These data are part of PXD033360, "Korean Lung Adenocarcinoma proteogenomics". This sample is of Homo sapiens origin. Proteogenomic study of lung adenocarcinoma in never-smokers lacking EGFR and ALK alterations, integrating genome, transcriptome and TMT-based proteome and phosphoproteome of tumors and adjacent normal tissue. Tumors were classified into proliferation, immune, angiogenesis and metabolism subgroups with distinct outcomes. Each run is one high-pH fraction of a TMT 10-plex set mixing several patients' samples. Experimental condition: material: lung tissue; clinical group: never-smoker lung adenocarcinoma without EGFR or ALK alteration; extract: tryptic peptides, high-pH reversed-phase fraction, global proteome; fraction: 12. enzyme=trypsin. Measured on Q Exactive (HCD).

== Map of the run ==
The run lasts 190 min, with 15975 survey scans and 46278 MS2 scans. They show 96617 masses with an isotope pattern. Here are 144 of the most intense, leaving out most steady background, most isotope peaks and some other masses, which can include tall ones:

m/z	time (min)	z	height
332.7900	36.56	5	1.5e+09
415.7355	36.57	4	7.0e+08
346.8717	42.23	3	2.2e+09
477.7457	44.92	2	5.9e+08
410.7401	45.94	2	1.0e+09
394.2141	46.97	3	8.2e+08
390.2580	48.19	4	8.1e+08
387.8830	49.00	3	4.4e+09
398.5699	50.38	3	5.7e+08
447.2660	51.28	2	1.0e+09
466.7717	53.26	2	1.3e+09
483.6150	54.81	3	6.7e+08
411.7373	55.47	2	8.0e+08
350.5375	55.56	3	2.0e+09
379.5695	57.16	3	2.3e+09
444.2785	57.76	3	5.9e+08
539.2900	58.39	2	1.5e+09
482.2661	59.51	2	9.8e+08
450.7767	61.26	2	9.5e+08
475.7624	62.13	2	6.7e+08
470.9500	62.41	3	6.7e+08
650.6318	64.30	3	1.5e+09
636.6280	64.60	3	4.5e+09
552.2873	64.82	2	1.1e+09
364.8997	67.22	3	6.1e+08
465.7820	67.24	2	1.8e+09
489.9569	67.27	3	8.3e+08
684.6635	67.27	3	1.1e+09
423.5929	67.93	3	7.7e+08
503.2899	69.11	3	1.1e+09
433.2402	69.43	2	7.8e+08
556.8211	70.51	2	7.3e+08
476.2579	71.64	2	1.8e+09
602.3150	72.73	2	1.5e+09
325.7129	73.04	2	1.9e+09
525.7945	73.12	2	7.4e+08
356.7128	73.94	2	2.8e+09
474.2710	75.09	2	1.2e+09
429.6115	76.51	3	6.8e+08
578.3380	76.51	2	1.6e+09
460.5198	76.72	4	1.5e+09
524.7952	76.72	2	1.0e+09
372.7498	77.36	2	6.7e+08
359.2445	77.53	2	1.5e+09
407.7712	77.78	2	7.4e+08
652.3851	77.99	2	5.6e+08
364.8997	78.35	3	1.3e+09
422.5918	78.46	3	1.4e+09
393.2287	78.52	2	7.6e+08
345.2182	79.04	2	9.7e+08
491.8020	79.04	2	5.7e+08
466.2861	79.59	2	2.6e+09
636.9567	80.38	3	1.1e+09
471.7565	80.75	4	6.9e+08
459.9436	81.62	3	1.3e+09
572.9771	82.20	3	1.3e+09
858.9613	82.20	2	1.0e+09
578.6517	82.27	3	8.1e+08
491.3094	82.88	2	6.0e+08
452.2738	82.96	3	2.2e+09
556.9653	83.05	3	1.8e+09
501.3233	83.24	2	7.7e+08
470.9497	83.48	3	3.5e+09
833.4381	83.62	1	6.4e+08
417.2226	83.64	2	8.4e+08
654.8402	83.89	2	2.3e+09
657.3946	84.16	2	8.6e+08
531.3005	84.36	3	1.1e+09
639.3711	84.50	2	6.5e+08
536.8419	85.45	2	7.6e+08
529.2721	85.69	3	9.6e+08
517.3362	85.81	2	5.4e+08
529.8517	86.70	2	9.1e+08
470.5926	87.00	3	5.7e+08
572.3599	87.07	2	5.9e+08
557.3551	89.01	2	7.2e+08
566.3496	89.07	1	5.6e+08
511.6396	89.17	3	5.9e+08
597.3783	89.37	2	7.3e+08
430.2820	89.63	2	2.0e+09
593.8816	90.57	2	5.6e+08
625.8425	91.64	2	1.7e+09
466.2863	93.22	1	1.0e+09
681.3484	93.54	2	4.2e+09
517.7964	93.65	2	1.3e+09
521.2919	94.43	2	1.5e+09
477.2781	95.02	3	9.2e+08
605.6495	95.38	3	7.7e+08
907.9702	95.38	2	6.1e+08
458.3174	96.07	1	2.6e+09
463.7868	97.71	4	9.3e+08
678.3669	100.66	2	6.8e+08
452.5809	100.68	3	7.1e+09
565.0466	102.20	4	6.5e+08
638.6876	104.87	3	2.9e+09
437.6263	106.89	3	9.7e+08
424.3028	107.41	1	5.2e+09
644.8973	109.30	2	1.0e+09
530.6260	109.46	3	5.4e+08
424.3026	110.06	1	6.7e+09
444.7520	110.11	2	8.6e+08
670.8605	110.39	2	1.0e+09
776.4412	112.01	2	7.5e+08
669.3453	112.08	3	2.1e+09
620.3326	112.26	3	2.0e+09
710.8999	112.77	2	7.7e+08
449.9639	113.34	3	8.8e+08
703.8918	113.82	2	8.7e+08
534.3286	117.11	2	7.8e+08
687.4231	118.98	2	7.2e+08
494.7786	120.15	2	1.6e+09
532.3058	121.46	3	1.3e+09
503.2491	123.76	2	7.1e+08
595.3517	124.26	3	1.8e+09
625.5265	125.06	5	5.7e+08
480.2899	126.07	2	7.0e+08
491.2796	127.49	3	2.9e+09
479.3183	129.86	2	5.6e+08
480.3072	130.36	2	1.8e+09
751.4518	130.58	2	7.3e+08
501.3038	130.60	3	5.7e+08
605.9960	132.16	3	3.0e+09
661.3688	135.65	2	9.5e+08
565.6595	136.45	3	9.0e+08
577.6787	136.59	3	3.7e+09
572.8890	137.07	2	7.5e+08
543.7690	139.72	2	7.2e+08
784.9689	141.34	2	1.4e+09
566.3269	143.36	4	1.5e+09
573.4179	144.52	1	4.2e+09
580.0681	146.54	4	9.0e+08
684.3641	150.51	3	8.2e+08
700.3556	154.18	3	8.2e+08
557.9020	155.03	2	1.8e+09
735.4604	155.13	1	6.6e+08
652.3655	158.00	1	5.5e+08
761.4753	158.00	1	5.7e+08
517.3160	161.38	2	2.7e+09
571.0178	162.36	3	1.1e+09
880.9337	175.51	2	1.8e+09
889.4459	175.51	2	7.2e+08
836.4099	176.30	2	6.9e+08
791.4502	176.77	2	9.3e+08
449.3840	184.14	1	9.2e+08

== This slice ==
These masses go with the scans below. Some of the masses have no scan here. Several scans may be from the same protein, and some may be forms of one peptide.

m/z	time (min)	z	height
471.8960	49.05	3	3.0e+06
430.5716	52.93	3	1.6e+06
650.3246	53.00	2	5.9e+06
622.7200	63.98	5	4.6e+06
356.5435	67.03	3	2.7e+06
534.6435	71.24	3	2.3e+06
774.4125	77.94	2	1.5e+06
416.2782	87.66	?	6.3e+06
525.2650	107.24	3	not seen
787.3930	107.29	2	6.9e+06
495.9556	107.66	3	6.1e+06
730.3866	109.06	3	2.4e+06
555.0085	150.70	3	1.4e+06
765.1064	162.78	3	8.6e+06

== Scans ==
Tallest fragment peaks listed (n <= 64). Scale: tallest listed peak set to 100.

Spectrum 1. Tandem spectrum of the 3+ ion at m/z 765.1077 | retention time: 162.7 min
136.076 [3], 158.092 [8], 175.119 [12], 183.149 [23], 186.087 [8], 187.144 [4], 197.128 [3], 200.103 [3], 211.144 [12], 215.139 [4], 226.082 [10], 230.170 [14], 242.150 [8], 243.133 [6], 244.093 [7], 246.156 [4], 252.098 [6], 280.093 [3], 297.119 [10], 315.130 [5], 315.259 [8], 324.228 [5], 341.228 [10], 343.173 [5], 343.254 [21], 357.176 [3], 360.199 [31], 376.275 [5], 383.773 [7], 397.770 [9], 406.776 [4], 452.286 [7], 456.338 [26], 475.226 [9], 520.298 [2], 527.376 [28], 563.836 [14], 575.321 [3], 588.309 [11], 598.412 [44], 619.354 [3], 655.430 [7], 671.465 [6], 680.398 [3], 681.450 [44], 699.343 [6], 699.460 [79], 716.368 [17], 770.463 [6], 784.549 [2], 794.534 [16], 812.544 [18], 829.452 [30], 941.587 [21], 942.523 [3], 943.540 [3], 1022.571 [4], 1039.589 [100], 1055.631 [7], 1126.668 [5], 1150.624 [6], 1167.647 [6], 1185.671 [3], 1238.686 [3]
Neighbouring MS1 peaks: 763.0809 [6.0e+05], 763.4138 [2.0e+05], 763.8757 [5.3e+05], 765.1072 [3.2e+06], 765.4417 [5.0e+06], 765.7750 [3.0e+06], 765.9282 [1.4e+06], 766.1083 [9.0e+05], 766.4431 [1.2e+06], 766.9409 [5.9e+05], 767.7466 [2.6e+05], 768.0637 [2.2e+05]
Peptide call: [+229.1629]-IIAATIENAQPILQIDNAR, 0.99
What each peak is: 175.119 (y1), 246.156 (y2), 360.199 (y3), 475.226 (y4), 588.309 (y5), 716.368 (y6), 829.452 (y7), 1039.589 (y9), 520.298 (y9^2), 1167.647 (y10), 1238.686 (y11), 343.254 (b1), 456.338 (b2), 527.376 (b3), 598.412 (b4), 699.460 (b5), 812.544 (b6), 941.587 (b7), 1055.631 (b8), 1126.668 (b9), 158.092 (y1-17), 343.173 (y3-17), 699.343 (y6-17), 1022.571 (y9-17), 1150.624 (y10-17), 575.321 (y10-18^2), 681.450 (b5-18), 794.534 (b6-18), 315.259 (a1), 671.465 (a5), 784.549 (a6), 183.149 (int(PI-28)), 186.087 (int(NA)), 187.144 (int(TI-28)), 197.128 (int(TI-18)), 200.103 (int(AQ)), 211.144 (int(PI)), 215.139 (int(TI)), 226.082 (int(EN-18)), 242.150 (int(LQ)), 243.133 (int(IE)), 244.093 (int(EN)), 297.119 (int(ENA-18)), 315.130 (int(ENA)), 324.228 (int(PIL)), 357.176 (int(IEN)), 452.286 (int(QPIL)), 680.398 (int(PILQID)), 230.170 (cleaved tag)

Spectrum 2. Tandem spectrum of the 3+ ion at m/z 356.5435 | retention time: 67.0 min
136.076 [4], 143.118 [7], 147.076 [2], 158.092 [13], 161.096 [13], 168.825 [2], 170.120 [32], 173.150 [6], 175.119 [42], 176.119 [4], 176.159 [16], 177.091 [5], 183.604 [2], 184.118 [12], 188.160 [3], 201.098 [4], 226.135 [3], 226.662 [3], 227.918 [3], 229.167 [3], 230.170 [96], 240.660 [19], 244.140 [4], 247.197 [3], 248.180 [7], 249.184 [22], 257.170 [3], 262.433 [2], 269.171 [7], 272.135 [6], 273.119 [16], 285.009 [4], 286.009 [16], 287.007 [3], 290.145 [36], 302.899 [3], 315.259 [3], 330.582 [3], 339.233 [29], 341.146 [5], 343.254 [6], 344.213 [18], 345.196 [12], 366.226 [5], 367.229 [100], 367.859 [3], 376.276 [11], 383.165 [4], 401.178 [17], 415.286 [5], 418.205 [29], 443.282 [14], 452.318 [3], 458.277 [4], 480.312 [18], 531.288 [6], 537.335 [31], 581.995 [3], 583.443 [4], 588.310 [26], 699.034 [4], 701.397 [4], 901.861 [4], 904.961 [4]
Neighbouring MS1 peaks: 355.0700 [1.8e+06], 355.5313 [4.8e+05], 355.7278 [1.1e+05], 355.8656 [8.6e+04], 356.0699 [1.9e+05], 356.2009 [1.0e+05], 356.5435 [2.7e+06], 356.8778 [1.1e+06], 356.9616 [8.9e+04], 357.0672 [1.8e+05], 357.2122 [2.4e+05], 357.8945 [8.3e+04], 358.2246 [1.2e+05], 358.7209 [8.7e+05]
Peptide call: [+229.1629]-HLGLQN[+0.9840]R, 0.99
What each peak is: 175.119 (y1), 290.145 (y2), 418.205 (y3), 531.288 (y4), 588.310 (y5), 701.397 (y6), 367.229 (b1), 184.118 (b1^2), 480.312 (b2), 240.660 (b2^2), 537.335 (b3), 269.171 (b3^2), 158.092 (y1-17), 272.135 (y2-18), 273.119 (y2-17), 401.178 (y3-17), 339.233 (a1), 452.318 (a2), 230.170 (cleaved tag)

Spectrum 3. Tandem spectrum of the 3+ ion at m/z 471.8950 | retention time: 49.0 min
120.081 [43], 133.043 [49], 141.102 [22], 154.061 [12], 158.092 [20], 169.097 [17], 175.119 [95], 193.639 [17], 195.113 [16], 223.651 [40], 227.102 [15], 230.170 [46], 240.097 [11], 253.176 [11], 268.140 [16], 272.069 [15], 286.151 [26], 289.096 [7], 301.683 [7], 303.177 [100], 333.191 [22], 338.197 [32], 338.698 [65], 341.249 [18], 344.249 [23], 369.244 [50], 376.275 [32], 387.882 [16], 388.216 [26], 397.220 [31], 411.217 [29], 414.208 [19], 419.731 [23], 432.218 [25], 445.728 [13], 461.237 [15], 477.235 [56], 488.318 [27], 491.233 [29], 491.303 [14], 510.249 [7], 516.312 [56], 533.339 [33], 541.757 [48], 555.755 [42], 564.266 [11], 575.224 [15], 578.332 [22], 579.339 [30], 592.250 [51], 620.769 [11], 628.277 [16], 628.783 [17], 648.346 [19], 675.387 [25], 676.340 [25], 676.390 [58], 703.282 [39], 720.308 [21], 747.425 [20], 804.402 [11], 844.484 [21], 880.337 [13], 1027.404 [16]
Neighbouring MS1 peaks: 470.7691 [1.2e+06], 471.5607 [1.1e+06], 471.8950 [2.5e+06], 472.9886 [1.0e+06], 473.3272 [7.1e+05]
Peptide call: [+229.1629]-RFC[+57.0215]QC[+57.0215]EQR picked at isotope +1, 0.99
What each peak is: 175.119 (y1), 303.177 (y2), 432.218 (y3), 592.250 (y4), 720.308 (y5), 880.337 (y6), 1027.404 (y7), 193.639 (b1^2), 533.339 (b2), 411.217 (b4^2), 491.233 (b5^2), 555.755 (b6^2), 158.092 (y1-17), 286.151 (y2-17), 414.208 (y3-18), 575.224 (y4-17), 703.282 (y5-17), 516.312 (b2-17), 676.340 (b3-17), 804.402 (b4-17), 289.096 (int(C[+57.0215]Q)), 120.081 (immonium F), 133.043 (immonium C(cam)), 230.170 (cleaved tag)

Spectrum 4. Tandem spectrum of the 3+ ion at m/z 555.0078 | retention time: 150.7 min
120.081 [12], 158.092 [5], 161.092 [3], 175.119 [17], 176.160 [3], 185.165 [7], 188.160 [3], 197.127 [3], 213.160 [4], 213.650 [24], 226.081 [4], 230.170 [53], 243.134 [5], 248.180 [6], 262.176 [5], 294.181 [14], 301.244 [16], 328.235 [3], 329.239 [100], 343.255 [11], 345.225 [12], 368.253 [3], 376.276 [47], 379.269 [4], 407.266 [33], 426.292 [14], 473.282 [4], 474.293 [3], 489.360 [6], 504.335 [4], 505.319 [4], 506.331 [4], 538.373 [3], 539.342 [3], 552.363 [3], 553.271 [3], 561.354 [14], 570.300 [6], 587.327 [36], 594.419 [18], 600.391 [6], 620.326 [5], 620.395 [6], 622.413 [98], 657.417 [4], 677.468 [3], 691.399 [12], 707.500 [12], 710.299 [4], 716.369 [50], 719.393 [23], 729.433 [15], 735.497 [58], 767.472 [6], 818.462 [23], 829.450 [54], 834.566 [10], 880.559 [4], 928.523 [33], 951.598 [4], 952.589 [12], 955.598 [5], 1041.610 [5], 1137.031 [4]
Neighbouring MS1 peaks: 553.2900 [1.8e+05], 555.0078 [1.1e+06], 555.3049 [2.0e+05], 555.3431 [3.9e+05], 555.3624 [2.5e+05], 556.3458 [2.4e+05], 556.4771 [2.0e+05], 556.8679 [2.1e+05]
Peptide call: [+229.1629]-VPPVIVLENQGLR, 0.99
What each peak is: 175.119 (y1), 345.225 (y3), 473.282 (y4), 587.327 (y5), 716.369 (y6), 829.450 (y7), 928.523 (y8), 1041.610 (y9), 329.239 (b1), 426.292 (b2), 622.413 (b4), 735.497 (b5), 834.566 (b6), 158.092 (y1-17), 570.300 (y5-17), 301.244 (a1), 594.419 (a4), 707.500 (a5), 185.165 (int(VI-28)), 197.127 (int(PV)), 213.160 (int(VI)), 243.134 (int(LE)), 294.181 (int(PPV)), 407.266 (int(PPVI)), 506.331 (int(PPVIV)), 230.170 (cleaved tag)

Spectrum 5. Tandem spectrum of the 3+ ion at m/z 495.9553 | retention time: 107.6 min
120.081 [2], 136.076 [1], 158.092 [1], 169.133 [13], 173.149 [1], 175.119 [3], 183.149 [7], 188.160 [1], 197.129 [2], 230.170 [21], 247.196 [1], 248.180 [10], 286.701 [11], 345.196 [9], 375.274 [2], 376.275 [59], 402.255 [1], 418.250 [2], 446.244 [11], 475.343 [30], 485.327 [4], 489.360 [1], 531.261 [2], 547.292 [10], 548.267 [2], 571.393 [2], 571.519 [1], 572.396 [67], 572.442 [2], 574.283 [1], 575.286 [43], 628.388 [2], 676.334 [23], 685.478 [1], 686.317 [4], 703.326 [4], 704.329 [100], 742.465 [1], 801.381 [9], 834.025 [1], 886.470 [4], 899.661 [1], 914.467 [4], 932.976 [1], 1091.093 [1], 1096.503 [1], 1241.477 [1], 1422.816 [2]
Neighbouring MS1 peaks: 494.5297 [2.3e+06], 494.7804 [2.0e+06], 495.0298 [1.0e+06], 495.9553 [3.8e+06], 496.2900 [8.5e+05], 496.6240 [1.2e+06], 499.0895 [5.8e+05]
Peptide call: [+229.1629]-DTEEPLPVK[+229.1629], 0.99
What each peak is: 376.275 (y1), 475.343 (y2), 572.396 (y3), 286.701 (y3^2), 685.478 (y4), 345.196 (b1), 446.244 (b2), 575.286 (b3), 704.329 (b4), 801.381 (b5), 914.467 (b6), 686.317 (b4-18), 418.250 (a2), 547.292 (a3), 676.334 (a4), 886.470 (a6), 169.133 (int(PV-28)), 197.129 (int(PV)), 230.170 (cleaved tag)

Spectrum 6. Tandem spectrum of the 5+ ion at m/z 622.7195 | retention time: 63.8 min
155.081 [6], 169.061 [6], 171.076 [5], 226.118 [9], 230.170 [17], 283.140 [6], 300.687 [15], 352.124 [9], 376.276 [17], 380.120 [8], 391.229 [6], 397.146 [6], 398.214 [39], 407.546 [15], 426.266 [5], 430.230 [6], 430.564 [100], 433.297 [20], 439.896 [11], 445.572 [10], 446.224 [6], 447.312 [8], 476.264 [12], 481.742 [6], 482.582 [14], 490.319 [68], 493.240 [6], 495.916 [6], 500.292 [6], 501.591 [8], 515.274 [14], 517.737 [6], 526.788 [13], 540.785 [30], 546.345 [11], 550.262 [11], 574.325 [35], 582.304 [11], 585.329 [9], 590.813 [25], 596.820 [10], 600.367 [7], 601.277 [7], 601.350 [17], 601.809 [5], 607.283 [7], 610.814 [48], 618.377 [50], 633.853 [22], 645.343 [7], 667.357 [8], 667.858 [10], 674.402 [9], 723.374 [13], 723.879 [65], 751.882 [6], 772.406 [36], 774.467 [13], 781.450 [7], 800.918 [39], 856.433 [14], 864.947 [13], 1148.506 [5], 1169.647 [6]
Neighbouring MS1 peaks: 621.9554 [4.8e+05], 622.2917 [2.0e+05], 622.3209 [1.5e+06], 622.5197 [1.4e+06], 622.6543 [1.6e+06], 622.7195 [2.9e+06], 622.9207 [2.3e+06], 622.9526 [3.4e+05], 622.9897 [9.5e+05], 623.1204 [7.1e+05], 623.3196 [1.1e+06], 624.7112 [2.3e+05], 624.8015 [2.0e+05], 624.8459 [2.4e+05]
Peptide call: [+229.1629]-RGPP[+15.9949]GAP[+15.9949]GEM[+15.9949]GPQGPP[+15.9949]GEP[+15.9949]GFRGAP[+15.9949]GK[+229.1629], 0.30; alternatively [+229.1629]-RGPP[+15.9949]GAP[+15.9949]GEMGP[+15.9949]QGPP[+15.9949]GEP[+15.9949]GFRGAP[+15.9949]GK[+229.1629], 0.05
Same sequence; the site is what is uncertain.
What each peak is (best match): 376.276 (y1), 433.297 (y2), 546.345 (y3), 674.402 (y5), 574.325 (y9^2), 667.357 (y11^2), 723.879 (y12^2), 772.406 (y13^2), 515.274 (y13^3), 800.918 (y14^2), 864.947 (y15^2), 781.450 (b6), 391.229 (b6^2), 476.264 (b8^2), 540.785 (b9^2), 856.433 (y15-17^2), 426.266 (b2-17), 283.140 (int(GPQ)), 398.214 (int(RGAP[+15.9949])), 493.240 (int(PQGPP[+15.9949])), 550.262 (int(PQGPP[+15.9949]G)), 230.170 (cleaved tag), 667.858 (y11^2+i)

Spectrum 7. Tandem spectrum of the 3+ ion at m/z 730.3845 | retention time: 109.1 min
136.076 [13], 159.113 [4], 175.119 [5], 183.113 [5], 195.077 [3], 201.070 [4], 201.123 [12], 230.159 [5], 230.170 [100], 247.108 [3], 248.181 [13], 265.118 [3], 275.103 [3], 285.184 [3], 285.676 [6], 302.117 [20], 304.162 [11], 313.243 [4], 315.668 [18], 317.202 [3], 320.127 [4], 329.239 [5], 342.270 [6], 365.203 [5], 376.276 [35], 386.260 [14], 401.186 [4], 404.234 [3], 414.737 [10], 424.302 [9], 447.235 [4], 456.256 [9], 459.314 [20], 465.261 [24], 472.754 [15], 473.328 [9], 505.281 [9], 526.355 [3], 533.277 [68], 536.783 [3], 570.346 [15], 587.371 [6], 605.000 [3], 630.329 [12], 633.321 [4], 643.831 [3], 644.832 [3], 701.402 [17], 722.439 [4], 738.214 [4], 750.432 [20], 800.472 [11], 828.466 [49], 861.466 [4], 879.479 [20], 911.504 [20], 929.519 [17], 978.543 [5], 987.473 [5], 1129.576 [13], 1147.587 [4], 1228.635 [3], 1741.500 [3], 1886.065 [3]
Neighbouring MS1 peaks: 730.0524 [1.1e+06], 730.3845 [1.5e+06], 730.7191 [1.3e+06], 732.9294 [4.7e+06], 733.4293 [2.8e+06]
Peptide call: [+229.1629]-SSEPVVTMSVEYQM[+15.9949]K[+229.1629], 0.90
What each peak is: 376.276 (y1), 1129.576 (y7), 317.202 (b1), 404.234 (b2), 533.277 (b3), 630.329 (b4), 828.466 (b6), 929.519 (b7), 1147.587 (b9), 459.314 (y2-64), 587.371 (y3-64), 750.432 (y4-64), 879.479 (y5-64), 978.543 (y6-64), 911.504 (b7-18), 1228.635 (b10-18), 505.281 (a3), 800.472 (a6), 302.117 (int(TMS-18)), 320.127 (int(TMS)), 136.076 (immonium Y), 230.170 (cleaved tag)

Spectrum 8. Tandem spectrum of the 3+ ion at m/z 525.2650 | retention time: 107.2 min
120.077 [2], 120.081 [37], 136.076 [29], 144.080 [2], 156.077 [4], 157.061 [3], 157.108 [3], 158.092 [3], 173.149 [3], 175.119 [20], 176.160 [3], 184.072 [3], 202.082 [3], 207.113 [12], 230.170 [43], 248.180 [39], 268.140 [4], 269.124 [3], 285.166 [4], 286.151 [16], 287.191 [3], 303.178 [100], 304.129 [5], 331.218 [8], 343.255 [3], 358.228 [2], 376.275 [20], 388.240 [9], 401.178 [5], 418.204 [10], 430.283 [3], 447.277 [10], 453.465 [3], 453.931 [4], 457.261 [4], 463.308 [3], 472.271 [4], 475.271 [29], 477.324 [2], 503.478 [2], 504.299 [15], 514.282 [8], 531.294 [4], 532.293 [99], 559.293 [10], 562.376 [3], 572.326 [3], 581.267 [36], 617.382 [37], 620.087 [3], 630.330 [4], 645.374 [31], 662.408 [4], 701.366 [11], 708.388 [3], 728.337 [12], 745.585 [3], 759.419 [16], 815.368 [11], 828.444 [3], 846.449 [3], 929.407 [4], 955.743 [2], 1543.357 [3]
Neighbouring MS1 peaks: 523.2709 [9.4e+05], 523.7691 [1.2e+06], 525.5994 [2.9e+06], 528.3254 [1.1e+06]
Peptide call: [+229.1629]-TGSGLNSFYDQR, 0.99
What each peak is: 175.119 (y1), 303.178 (y2), 418.204 (y3), 581.267 (y4), 728.337 (y5), 815.368 (y6), 929.407 (y7), 331.218 (b1), 388.240 (b2), 475.271 (b3), 532.293 (b4), 645.374 (b5), 759.419 (b6), 846.449 (b7), 157.108 (y1-18), 158.092 (y1-17), 285.166 (y2-18), 286.151 (y2-17), 401.178 (y3-17), 457.261 (b3-18), 514.282 (b4-18), 828.444 (b7-18), 447.277 (a3), 504.299 (a4), 617.382 (a5), 184.072 (int(NS-18)), 202.082 (int(NS)), 120.081 (immonium F), 136.076 (immonium Y), 230.170 (cleaved tag)

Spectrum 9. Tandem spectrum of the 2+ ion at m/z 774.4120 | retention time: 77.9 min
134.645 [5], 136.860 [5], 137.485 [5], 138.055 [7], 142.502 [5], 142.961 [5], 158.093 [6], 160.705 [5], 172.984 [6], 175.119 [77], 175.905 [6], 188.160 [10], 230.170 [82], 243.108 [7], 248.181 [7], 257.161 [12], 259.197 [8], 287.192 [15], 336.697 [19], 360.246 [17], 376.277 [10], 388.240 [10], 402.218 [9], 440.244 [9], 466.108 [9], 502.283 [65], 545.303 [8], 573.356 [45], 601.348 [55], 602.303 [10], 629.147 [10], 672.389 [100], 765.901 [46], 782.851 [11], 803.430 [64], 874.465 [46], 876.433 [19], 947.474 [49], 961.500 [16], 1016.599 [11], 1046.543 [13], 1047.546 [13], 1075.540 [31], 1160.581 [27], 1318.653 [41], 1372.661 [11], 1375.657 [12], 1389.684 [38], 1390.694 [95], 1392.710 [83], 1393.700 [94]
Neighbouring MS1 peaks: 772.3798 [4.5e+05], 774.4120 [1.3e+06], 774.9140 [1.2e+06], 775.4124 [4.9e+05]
Peptide call: [+229.1629]-GTNVAMASNQAVR, 0.99
What each peak is: 175.119 (y1), 876.433 (y8), 947.474 (y9), 1046.543 (y10), 1160.581 (y11), 287.192 (b1), 388.240 (b2), 502.283 (b3), 601.348 (b4), 672.389 (b5), 803.430 (b6), 874.465 (b7), 961.500 (b8), 1075.540 (b9), 158.093 (y1-17), 257.161 (y2-17), 259.197 (a1), 360.246 (a2), 573.356 (a4), 1047.546 (a9), 765.901 (parent-17^2), 243.108 (int(NQ)), 230.170 (cleaved tag)

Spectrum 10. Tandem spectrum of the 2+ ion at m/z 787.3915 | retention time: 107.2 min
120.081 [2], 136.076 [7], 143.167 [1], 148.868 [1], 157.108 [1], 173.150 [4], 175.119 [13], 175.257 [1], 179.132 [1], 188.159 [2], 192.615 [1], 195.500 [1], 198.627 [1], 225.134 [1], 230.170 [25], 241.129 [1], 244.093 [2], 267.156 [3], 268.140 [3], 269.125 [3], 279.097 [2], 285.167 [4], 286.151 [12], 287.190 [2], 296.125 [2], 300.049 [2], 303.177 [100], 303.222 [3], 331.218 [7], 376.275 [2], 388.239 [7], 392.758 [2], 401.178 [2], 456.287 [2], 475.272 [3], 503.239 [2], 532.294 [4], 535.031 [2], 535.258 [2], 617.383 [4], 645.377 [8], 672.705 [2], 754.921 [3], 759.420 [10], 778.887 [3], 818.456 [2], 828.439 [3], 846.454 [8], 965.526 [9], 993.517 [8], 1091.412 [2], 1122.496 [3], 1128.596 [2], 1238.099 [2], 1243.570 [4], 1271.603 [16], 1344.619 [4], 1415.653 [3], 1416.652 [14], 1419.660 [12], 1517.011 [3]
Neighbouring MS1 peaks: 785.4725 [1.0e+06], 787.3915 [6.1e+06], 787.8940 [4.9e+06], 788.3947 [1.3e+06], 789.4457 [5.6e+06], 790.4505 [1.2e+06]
The same neutral mass as scan 8, at another charge and at about the same time. Recurring here: that scan's b2, b3, b4, b5, b6, b7, y1 and y2.
Peptide call: [+229.1629]-TGSGLNSFYDQR, 0.99
What each peak is: 175.119 (y1), 303.177 (y2), 1243.570 (y11), 331.218 (b1), 388.239 (b2), 475.272 (b3), 532.294 (b4), 645.377 (b5), 759.420 (b6), 846.454 (b7), 993.517 (b8), 1271.603 (b10), 157.108 (y1-18), 285.167 (y2-18), 286.151 (y2-17), 401.178 (y3-17), 828.439 (b7-18), 303.222 (a1), 617.383 (a5), 818.456 (a7), 965.526 (a8), 778.887 (parent-17^2), 244.093 (int(DQ)), 279.097 (int(YD)), 120.081 (immonium F), 136.076 (immonium Y), 230.170 (cleaved tag)

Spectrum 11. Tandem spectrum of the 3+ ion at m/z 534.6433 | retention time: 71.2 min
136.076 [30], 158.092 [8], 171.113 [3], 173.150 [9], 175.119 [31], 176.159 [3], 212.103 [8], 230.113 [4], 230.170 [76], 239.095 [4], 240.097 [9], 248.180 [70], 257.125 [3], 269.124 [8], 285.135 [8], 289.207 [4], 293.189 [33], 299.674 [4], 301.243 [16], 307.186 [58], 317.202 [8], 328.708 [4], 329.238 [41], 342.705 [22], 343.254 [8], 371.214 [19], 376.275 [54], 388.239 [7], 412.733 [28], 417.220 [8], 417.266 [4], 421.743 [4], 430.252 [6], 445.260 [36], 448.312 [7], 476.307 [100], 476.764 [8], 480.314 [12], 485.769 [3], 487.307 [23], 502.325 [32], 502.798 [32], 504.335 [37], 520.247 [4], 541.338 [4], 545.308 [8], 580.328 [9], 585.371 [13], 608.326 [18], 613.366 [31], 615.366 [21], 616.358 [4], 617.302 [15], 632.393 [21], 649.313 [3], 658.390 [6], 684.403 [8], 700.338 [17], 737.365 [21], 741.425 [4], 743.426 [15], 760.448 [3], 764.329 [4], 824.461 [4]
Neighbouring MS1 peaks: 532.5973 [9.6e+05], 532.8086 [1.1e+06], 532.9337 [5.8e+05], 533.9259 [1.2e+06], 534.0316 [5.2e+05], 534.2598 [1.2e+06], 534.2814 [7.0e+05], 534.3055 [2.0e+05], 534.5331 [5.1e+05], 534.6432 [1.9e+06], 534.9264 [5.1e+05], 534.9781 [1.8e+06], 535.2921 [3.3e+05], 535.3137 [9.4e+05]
Peptide call: [+229.1629]-VFHAGTQQQK[+229.1629], 0.99
What each peak is: 376.275 (y1), 504.335 (y2), 632.393 (y3), 760.448 (y4), 329.238 (b1), 476.307 (b2), 613.366 (b3), 307.186 (b3^2), 684.403 (b4), 342.705 (b4^2), 741.425 (b5), 371.214 (b5^2), 421.743 (b6^2), 485.769 (b7^2), 487.307 (y2-17), 615.366 (y3-17), 743.426 (y4-17), 824.461 (b6-18), 412.733 (b6-18^2), 476.764 (b7-18^2), 301.243 (a1), 448.312 (a2), 585.371 (a3), 212.103 (int(TQ-18)), 230.113 (int(TQ)), 257.125 (int(QQ)), 285.135 (int(FH)), 230.170 (cleaved tag)
Likely co-fragmented peptide: [+229.1629]-SQYEVM[+15.9949]AEQNR [z=3] - 175.119 (y1), 417.220 (y3), 445.260 (b2), 608.326 (b3), 617.302 (y5), 737.365 (b4)

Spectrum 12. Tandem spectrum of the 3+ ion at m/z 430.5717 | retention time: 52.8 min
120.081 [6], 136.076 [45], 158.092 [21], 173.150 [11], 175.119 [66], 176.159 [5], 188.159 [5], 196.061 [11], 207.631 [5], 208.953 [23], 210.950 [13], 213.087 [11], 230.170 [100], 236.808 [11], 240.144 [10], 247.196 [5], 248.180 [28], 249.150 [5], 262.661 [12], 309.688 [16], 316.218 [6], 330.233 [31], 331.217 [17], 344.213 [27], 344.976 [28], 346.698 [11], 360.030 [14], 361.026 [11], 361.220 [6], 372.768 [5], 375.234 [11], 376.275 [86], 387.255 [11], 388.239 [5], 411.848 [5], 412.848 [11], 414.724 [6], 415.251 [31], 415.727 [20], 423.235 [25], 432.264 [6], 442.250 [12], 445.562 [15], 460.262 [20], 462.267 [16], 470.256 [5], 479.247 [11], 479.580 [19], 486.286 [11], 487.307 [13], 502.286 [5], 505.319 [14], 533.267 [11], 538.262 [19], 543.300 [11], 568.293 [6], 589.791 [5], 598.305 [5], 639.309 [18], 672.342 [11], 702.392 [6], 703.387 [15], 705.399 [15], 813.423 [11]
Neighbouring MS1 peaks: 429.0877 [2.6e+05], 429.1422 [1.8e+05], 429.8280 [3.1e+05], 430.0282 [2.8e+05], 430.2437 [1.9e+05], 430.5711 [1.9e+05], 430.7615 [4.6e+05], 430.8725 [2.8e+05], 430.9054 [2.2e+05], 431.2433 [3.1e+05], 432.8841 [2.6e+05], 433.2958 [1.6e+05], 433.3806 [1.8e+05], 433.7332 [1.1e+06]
Peptide call: [+229.1629]-TEPDRSSLR, 0.99
What each peak is: 175.119 (y1), 375.234 (y3), 462.267 (y4), 309.688 (y5^2), 415.727 (y7^2), 331.217 (b1), 460.262 (b2), 672.342 (b4), 414.724 (b5^2), 158.092 (y1-17), 813.423 (y7-17), 442.250 (b2-18), 432.264 (a2), 230.170 (cleaved tag)

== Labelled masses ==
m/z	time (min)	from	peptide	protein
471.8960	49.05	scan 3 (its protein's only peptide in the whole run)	[+229.1629]-RFC[+57.0215]QC[+57.0215]EQR picked at isotope +1	ITPKC (rests on one peptide)
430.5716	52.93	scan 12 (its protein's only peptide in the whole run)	[+229.1629]-TEPDRSSLR	ITPKC (rests on one peptide)
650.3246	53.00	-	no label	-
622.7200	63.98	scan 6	[+229.1629]-RGPP[+15.9949]GAP[+15.9949]GEM[+15.9949]GPQGPP[+15.9949]GEP[+15.9949]GFRGAP[+15.9949]GK[+229.1629] (only a guess)	COL4A2, if the peptide is right
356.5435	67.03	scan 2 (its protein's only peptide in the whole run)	[+229.1629]-HLGLQN[+0.9840]R	MEST (rests on one peptide)
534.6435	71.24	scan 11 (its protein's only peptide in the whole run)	[+229.1629]-VFHAGTQQQK[+229.1629]	UBN1 (rests on one peptide)
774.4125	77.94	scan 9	[+229.1629]-GTNVAMASNQAVR	RANBP2
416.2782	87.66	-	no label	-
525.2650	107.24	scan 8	[+229.1629]-TGSGLNSFYDQR	RANBP2
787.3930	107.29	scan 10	[+229.1629]-TGSGLNSFYDQR	RANBP2
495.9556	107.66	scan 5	[+229.1629]-DTEEPLPVK[+229.1629]	SON
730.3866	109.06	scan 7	[+229.1629]-SSEPVVTMSVEYQM[+15.9949]K[+229.1629]	SON
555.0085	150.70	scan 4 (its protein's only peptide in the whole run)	[+229.1629]-VPPVIVLENQGLR	EMC9 (rests on one peptide)
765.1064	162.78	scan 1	[+229.1629]-IIAATIENAQPILQIDNAR	KRT16 (or a close relative), a contaminant

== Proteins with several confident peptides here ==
- Scans 3 and 12: 2 peptides of Inositol-trisphosphate 3-kinase C (ITPKC, Q96DU7). These scans cover residues 113-121 and 432-439 of its 683 residues.
- Scans 5 and 7: 2 peptides of Protein SON (SON, P18583). These scans cover residues 259-273 and 1678-1686 of its 2426 residues.
- Scans 8, 9 and 10: 2 peptides of E3 SUMO-protein ligase RanBP2 (RANBP2, P49792). These scans cover residues 585-596 and 1309-1321 of its 3224 residues.